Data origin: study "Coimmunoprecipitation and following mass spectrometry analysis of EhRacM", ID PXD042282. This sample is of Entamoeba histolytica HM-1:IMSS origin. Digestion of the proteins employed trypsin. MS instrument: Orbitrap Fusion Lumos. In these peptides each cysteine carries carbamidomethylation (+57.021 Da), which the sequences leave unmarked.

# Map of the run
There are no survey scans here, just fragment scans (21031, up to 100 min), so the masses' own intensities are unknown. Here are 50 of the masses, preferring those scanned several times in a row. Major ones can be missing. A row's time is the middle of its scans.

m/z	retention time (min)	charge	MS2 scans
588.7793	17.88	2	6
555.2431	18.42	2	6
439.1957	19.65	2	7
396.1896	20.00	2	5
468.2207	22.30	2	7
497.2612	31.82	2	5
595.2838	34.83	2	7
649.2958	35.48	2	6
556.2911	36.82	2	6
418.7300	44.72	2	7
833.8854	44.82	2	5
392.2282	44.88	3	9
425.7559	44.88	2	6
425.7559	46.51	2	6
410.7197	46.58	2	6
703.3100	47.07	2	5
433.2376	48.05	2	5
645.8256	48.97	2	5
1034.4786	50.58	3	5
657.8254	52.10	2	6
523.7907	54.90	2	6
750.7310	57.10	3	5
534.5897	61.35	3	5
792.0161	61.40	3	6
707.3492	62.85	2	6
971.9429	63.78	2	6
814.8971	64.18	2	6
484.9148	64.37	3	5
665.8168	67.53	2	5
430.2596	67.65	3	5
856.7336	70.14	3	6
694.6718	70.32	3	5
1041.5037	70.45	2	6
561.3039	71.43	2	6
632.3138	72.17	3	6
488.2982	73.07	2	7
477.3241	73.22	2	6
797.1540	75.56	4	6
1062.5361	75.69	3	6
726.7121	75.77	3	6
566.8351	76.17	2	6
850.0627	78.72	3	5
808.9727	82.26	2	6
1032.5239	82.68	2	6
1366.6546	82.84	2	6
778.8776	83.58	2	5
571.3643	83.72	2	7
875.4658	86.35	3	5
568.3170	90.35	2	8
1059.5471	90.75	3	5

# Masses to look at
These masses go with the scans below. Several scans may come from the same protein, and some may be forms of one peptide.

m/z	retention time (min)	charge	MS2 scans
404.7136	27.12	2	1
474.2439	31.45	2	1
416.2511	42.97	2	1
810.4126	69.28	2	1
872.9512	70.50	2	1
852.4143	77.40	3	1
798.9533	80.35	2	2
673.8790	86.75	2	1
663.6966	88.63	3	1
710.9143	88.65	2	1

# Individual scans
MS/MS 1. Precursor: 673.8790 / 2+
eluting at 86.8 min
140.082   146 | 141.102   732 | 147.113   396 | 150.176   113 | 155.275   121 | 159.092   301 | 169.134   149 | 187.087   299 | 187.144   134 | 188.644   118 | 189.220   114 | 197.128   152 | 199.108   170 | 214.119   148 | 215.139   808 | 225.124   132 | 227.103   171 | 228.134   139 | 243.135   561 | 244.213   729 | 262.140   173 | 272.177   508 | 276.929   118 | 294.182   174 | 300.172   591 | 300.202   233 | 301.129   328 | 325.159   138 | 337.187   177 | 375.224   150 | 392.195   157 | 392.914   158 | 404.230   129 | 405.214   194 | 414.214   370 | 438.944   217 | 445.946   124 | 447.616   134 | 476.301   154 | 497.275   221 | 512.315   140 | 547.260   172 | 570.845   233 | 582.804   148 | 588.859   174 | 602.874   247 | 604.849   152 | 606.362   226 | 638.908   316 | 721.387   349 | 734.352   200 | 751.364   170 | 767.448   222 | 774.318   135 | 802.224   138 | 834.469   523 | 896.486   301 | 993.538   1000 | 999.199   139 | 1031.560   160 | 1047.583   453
Assigned peaks: 147.11 [y_1 +K], 294.18 [y_2 +F], 606.36 [y_5 +AIQ], 721.39 [y_6 +D], 834.47 [y_7 +L], 1047.58 [y_9 +NV], 300.17 [b_2 +LW], 414.21 [b_3 +N], 404.23 [y_3-18], 405.21 [y_3-17], 272.18 [a_2], 159.09 [W immonium]
Sequence: LWNVLDAIQFK
Chance of being right: 0.99
Source protein: Thioredoxin domain-containing protein (EHI_175280, B1N3J4)

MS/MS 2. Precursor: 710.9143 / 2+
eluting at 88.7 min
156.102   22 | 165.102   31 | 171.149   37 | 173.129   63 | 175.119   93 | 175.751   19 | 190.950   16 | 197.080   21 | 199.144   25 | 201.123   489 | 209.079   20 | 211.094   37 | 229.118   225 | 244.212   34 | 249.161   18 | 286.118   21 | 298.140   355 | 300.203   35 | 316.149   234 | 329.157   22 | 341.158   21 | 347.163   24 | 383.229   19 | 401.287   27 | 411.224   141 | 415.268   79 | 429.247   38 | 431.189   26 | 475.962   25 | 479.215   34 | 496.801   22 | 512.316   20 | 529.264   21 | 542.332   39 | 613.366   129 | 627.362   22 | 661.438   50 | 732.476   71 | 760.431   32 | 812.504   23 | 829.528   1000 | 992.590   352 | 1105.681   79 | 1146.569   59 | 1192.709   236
Assigned peaks: 175.12 [y_1 +R], 401.29 [y_3 +II], 661.44 [y_5 +FI], 732.48 [y_6 +A], 829.53 [y_7 +P], 415.27 [y_7(2+)], 992.59 [y_8 +Y], 496.80 [y_8(2+)], 1105.68 [y_9 +L], 1192.71 [y_10 +S], 229.12 [b_2 +DI], 316.15 [b_3 +S], 812.50 [y_7-17], 298.14 [b_3-18], 411.22 [b_4-18], 201.12 [a_2], 429.25 [int. PAFI], 542.33 [int. PAFII]
Sequence: DISLYPAFIIIR
Chance of being right: 0.99
Source protein: Thioredoxin domain-containing protein (EHI_175280, B1N3J4)

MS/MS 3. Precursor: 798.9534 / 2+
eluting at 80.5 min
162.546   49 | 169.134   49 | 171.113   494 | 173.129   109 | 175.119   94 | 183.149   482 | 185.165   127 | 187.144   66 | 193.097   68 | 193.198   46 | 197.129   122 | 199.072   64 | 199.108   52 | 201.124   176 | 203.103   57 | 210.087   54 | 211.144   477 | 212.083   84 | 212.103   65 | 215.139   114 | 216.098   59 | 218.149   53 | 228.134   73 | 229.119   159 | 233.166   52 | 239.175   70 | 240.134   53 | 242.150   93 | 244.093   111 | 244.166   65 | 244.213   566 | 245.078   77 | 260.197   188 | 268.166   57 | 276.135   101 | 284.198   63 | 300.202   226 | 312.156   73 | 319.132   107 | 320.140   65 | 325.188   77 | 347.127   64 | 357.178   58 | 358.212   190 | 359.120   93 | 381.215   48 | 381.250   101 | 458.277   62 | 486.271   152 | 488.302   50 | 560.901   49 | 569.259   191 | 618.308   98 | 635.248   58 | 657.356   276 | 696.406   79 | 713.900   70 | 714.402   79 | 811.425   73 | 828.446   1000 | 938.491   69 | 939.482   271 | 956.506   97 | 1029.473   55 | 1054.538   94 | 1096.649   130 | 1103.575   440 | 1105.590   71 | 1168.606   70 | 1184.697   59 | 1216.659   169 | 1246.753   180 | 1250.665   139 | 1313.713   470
Assigned peaks: 260.20 [y_2 +IK], 618.31 [y_5 +NED], 828.45 [y_7 +PI], 956.51 [y_8 +Q], 1103.58 [y_9 +F], 1216.66 [y_10 +L], 1313.71 [y_11 +P], 657.36 [y_11(2+)], 713.90 [y_12(2+) +L], 171.11 [b_2 +VA], 284.20 [b_3 +L], 381.25 [b_4 +P], 811.43 [y_7-17], 938.49 [y_8-18], 939.48 [y_8-17], 325.19 [int. PIN], 357.18 [int. INE], 358.21 [int. PLF], 359.12 [int. NED], 486.27 [int. PLFQ], 569.26 [int. PINED], 696.41 [int. PLFQPI], 714.40 [y_12(2+)+i]
Sequence: VALPLFQPINEDIK
Chance of being right: 0.99
Source protein: Thioredoxin domain-containing protein (EHI_175280, B1N3J4)

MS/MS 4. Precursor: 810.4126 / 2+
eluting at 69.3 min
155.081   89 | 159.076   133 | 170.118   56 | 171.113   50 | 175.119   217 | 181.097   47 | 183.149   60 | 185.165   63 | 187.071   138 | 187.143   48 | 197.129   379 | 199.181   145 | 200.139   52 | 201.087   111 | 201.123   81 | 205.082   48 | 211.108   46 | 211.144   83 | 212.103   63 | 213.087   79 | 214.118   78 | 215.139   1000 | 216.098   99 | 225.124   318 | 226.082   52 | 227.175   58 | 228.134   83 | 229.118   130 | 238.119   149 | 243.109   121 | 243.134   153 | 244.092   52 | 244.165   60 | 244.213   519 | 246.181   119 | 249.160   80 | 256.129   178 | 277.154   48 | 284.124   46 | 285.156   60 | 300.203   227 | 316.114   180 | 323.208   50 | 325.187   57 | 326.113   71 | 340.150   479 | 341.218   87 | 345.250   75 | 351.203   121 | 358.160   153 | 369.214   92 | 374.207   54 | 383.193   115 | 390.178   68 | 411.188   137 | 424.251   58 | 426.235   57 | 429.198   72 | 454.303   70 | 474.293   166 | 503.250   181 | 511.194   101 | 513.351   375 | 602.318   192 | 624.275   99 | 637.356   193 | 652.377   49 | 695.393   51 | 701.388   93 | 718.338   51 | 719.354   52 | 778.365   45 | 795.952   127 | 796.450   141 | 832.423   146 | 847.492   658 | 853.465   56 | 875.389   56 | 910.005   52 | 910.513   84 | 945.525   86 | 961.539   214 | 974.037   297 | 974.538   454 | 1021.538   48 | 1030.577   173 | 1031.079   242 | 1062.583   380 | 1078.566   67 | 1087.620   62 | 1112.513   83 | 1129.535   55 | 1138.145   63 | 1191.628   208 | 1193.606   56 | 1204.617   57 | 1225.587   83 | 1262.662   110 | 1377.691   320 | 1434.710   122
Assigned peaks: 246.18 [y_2 +VK], 345.25 [y_3 +V], 474.29 [y_4 +E], 637.36 [y_5 +Y], 847.49 [y_7 +PL], 424.25 [y_7(2+)], 961.54 [y_8 +N], 1062.58 [y_9 +T], 1191.63 [y_10 +E], 1262.66 [y_11 +A], 1377.69 [y_12 +D], 243.13 [b_2 +EI], 358.16 [b_3 +D], 429.20 [b_4 +A], 225.12 [b_2-18], 340.15 [b_3-18], 411.19 [b_4-18], 215.14 [a_2], 316.11 [int. DAE], 325.19 [int. NPL], 374.21 [int. PLY], 426.24 [int. TNPL], 503.25 [int. PLYE], 602.32 [int. PLYEV], 701.39 [int. PLYEVV]
Sequence: EIDAETNPLYEVVK
Chance of being right: 0.99
Source protein: Thioredoxin domain-containing protein (EHI_175280, B1N3J4)

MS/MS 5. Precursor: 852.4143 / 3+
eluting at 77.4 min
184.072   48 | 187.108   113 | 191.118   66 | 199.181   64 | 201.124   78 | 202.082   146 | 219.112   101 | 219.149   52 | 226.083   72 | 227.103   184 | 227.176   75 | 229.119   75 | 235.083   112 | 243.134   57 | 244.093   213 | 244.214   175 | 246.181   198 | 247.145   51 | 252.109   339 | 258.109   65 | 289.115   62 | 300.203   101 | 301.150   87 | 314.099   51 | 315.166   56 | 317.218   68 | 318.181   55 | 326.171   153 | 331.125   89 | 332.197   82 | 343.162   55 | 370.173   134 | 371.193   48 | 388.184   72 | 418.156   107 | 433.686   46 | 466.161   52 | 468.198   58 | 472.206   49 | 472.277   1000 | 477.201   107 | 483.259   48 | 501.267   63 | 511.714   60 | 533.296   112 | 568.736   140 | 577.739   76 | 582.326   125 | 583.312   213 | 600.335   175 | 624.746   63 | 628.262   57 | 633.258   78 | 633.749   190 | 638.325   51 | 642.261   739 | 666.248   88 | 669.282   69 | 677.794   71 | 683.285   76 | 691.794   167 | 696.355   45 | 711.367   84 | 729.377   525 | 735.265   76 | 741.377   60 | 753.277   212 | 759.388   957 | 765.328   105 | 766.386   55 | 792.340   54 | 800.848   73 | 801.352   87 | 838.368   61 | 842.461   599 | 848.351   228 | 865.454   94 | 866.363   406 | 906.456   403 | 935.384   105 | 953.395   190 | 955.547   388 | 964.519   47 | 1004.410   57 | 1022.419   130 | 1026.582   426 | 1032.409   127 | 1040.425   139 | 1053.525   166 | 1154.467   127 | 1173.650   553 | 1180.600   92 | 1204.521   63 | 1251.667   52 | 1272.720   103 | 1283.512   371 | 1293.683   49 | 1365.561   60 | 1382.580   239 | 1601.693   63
Assigned peaks: 246.18 [y_2 +VK], 472.28 [y_4 +PE], 600.34 [y_5 +Q], 729.38 [y_6 +E], 842.46 [y_7 +L], 955.55 [y_8 +L], 1026.58 [y_9 +A], 1173.65 [y_10 +F], 1272.72 [y_11 +V], 252.11 [b_2 +NH], 666.25 [b_6], 753.28 [b_7 +S], 866.36 [b_8 +I], 433.69 [b_8(2+)], 953.40 [b_9 +S], 477.20 [b_9(2+)], 1040.43 [b_10 +S], 1154.47 [b_11 +N], 577.74 [b_11(2+)], 1283.51 [b_12 +E], 642.26 [b_12(2+)], 1382.58 [b_13 +V], 691.79 [b_13(2+)], 765.33 [b_14(2+) +F], 800.85 [b_15(2+) +A], 582.33 [y_5-18], 583.31 [y_5-17], 711.37 [y_6-18], 235.08 [b_2-17], 735.27 [b_7-18], 848.35 [b_8-18], 935.38 [b_9-18], 468.20 [b_9-18(2+)], 1022.42 [b_10-18], 511.71 [b_10-18(2+)], 568.74 [b_11-18(2+)], 633.26 [b_12-18(2+)], 633.75 [b_12-17(2+)], 1365.56 [b_13-17], 683.29 [b_13-17(2+)], 792.34 [b_15-17(2+)], 838.37 [a_8], 184.07 [int. SN-18], 191.12 [int. FA-28], 199.18 [int. LL-28], 201.12 [int. SI], 202.08 [int. SN], 219.11 [int. FA], 219.15 [int. VF-28], 226.08 [int. NE-18], 227.10 [int. PE], 227.18 [int. LL], 229.12 [int. EV], 243.13 [int. LE], 244.09 [int. NE], 247.15 [int. VF], 258.11 [int. EQ], 289.12 [int. SSN], 318.18 [int. VFA], 326.17 [int. PEV], 331.13 [int. SNE], 332.20 [int. FAL], 343.16 [int. NEV], 371.19 [int. LEQ], 418.16 [int. SSNE], 801.35 [b_15(2+)+i]
Sequence: NHPDSDSISSNEVFALLEQPEVK
Chance of being right: 0.99
Source protein: Thioredoxin domain-containing protein (EHI_175280, B1N3J4)

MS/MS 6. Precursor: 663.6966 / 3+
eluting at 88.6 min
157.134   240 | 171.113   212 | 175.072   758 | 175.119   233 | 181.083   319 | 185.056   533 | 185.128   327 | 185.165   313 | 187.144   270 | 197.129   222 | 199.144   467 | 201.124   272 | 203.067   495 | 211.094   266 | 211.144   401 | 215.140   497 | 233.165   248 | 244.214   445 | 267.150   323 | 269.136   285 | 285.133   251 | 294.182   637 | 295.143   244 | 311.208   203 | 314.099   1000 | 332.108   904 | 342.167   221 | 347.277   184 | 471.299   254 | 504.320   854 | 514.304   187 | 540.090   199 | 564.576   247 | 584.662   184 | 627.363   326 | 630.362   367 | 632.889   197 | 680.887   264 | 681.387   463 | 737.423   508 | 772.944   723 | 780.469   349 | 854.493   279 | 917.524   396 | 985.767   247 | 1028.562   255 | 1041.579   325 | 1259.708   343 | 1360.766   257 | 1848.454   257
Assigned peaks: 294.18 [y_2 +FK], 504.32 [y_4 +PL], 780.47 [y_6 +YL], 917.52 [y_7 +H], 1259.71 [y_10 +TLQ], 630.36 [y_10(2+)], 1360.77 [y_11 +T], 680.89 [y_11(2+)], 737.42 [y_12(2+) +L], 772.94 [y_13(2+) +A], 203.07 [b_2 +DS], 332.11 [b_3 +E], 1028.56 [y_8-17], 185.06 [b_2-18], 314.10 [b_3-18], 175.07 [a_2], 157.13 [int. LA-28], 185.13 [int. LA], 187.14 [int. LT-28], 197.13 [int. LT-18], 211.14 [int. LP], 215.14 [int. LT], 471.30 [int. LPLF]
Sequence: DSELALTTLQHYLPLFK
Chance of being right: 0.99
Source protein: Uncharacterized protein (EHI_008020, C4LYD8)

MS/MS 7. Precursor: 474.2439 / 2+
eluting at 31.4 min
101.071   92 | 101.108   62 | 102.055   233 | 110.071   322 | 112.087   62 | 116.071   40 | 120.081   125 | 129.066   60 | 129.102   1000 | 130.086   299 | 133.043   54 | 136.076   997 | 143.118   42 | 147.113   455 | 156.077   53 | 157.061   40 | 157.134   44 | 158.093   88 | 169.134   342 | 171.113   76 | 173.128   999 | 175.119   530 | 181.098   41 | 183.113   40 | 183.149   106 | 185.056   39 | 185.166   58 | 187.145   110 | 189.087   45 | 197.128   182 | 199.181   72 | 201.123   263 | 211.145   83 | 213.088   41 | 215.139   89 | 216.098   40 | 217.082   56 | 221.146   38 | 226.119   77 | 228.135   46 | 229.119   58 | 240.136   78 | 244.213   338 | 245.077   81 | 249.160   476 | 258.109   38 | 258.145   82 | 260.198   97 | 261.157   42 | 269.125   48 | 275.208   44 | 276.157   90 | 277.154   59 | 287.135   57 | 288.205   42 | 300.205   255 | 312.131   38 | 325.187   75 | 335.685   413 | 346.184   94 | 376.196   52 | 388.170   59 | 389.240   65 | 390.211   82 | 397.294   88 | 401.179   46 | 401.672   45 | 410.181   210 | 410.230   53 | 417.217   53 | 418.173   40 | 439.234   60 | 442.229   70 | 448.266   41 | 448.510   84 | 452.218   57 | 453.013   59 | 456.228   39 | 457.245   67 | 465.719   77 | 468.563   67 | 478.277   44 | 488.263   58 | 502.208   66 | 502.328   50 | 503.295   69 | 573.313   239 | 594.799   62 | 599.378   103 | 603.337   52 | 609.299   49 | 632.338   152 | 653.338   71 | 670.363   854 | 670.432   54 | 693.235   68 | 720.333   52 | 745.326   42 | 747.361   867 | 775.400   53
Assigned peaks: 175.12 [y_1 +R], 390.21 [y_3 +QS], 503.30 [y_4 +I], 632.34 [y_5 +E], 747.36 [y_6 +D], 201.12 [b_2 +SI], 158.09 [y_1-17], 183.11 [b_2-18], 173.13 [a_2], 101.07 [Q immonium], 102.06 [E immonium], 112.09 [R-17 immonium]
Sequence: SIDEIQSR
Chance of being right: 0.98
Source protein: Uncharacterized protein (EHI_008020, C4LYD8)

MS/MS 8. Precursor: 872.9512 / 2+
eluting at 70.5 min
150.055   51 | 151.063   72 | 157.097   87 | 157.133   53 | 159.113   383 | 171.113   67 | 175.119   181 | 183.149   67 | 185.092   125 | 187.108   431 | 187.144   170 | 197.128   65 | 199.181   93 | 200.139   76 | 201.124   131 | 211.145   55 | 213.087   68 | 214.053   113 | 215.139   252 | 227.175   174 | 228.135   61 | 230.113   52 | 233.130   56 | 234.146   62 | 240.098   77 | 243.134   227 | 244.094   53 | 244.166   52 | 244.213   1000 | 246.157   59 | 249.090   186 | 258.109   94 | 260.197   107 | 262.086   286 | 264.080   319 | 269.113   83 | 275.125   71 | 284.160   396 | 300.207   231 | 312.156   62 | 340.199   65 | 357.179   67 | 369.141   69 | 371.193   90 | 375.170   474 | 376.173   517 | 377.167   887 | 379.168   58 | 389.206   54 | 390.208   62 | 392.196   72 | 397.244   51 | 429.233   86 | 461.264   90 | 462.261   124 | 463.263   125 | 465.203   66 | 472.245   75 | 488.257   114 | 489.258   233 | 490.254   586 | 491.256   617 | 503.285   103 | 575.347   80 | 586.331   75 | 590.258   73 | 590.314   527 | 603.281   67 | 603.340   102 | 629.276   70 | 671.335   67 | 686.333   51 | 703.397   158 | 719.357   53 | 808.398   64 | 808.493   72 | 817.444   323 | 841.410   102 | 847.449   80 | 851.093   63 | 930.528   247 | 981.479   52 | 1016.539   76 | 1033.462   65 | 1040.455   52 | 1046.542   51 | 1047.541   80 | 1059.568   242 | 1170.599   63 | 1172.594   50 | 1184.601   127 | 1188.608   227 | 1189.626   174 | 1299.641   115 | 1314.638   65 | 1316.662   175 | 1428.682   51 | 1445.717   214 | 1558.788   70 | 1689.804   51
Assigned peaks: 260.20 [y_2 +IK], 503.29 [y_4 +NE], 590.31 [y_5 +S], 703.40 [y_6 +I], 817.44 [y_7 +N], 930.53 [y_8 +I], 1059.57 [y_9 +E], 1188.61 [y_10 +E], 1316.66 [y_11 +Q], 1445.72 [y_12 +E], 1558.79 [y_13 +L], 187.11 [b_2 +SV], 429.23 [b_4 +LE], 686.33 [b_6 +QE], 1170.60 [y_10-18], 1299.64 [y_11-17], 1428.68 [y_12-17], 159.11 [a_2], 357.18 [int. EIN], 371.19 [int. LEQ]
Sequence: SVLEQEEINISNEIK
Chance of being right: 0.99
Source protein: Uncharacterized protein (EHI_008020, C4LYD8)

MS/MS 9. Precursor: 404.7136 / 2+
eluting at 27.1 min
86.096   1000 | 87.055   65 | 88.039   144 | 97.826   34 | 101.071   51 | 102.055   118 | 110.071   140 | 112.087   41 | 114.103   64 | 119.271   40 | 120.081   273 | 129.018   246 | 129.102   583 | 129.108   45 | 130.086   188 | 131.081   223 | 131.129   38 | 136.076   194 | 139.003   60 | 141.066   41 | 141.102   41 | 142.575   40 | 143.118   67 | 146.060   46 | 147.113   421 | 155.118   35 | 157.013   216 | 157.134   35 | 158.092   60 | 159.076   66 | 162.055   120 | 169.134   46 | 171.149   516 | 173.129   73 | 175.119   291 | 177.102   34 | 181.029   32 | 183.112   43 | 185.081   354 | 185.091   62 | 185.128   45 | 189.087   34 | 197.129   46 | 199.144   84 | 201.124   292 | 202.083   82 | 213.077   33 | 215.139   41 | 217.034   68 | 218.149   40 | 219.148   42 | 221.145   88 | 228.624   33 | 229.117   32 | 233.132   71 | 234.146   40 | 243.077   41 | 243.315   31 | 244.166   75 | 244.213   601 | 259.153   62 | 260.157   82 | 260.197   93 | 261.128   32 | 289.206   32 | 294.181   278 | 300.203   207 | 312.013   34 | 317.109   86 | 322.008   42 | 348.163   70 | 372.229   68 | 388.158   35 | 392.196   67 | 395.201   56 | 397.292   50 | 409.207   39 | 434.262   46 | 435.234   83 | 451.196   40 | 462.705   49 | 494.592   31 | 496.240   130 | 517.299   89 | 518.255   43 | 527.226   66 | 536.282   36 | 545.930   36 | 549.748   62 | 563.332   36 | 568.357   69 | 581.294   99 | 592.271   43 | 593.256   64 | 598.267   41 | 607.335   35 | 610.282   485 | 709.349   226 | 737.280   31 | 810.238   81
Assigned peaks: 147.11 [y_1 +K], 294.18 [y_2 +F], 409.21 [y_3 +D], 496.24 [y_4 +S], 610.28 [y_5 +N], 709.35 [y_6 +V], 199.14 [b_2 +VV], 129.10 [y_1-18], 130.09 [y_1-17], 592.27 [y_5-18], 593.26 [y_5-17], 171.15 [a_2], 317.11 [int. NSD], 87.06 [N immonium], 88.04 [D immonium], 120.08 [F immonium]
Sequence: VVNSDFK
Chance of being right: 0.99
Source protein: Thioredoxin domain-containing protein (EHI_175280, B1N3J4)

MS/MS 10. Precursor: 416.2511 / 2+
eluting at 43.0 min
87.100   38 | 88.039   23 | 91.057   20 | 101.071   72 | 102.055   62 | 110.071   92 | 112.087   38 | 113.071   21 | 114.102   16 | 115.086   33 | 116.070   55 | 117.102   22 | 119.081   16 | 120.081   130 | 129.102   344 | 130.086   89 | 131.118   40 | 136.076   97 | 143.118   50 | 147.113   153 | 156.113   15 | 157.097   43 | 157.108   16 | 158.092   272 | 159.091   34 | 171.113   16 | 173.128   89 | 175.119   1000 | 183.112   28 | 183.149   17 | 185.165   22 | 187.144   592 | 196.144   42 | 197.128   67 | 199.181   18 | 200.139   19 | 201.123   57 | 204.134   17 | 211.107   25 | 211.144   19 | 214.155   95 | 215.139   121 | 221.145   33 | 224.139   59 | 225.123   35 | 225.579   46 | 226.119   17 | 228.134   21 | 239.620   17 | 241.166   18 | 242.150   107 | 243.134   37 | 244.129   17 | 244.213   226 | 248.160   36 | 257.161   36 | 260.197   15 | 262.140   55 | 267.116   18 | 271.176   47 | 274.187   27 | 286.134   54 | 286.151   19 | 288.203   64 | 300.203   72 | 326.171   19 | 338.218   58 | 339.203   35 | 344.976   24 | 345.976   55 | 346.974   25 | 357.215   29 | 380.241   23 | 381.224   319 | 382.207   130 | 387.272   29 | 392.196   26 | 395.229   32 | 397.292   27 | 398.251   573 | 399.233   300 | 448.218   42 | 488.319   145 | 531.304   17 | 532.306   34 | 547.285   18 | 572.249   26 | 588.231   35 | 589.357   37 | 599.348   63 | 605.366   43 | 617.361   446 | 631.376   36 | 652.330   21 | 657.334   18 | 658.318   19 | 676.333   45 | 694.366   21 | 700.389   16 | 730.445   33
Assigned peaks: 175.12 [y_1 +R], 274.19 [y_2 +V], 387.27 [y_3 +I], 488.32 [y_4 +T], 617.36 [y_5 +E], 730.45 [y_6 +L], 215.14 [b_2 +TL], 157.11 [y_1-18], 158.09 [y_1-17], 257.16 [y_2-17], 599.35 [y_5-18], 357.22 [y_6-17(2+)], 197.13 [b_2-18], 326.17 [b_3-18], 187.14 [a_2], 102.06 [E immonium], 112.09 [R-17 immonium]
Sequence: TLETIVR
Chance of being right: 0.98
Source protein: Thioredoxin domain-containing protein (EHI_175280, B1N3J4)

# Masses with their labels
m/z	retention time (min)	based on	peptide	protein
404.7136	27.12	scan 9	VVNSDFK	Thioredoxin domain-containing protein (B1N3J4)
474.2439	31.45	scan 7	SIDEIQSR	Uncharacterized protein (C4LYD8)
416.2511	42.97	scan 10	TLETIVR	Thioredoxin domain-containing protein (B1N3J4)
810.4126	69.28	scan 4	EIDAETNPLYEVVK	Thioredoxin domain-containing protein (B1N3J4)
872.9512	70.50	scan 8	SVLEQEEINISNEIK	Uncharacterized protein (C4LYD8)
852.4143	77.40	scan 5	NHPDSDSISSNEVFALLEQPEVK	Thioredoxin domain-containing protein (B1N3J4)
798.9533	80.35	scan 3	VALPLFQPINEDIK	Thioredoxin domain-containing protein (B1N3J4)
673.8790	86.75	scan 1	LWNVLDAIQFK	Thioredoxin domain-containing protein (B1N3J4)
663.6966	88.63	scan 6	DSELALTTLQHYLPLFK	Uncharacterized protein (C4LYD8)
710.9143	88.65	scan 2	DISLYPAFIIIR	Thioredoxin domain-containing protein (B1N3J4)

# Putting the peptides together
- Scans 1, 2, 3, 4, 5, 9 and 10: 7 peptides of Thioredoxin domain-containing protein (EHI_175280, B1N3J4). These scans cover residues 82-93, 220-233, 293-299, 328-341, 409-419, 444-450 and 464-486 of its 510 residues.
- Scans 6, 7 and 8: 3 peptides of Uncharacterized protein (EHI_008020, C4LYD8). These scans cover residues 186-193, 220-234 and 652-668 of its 845 residues.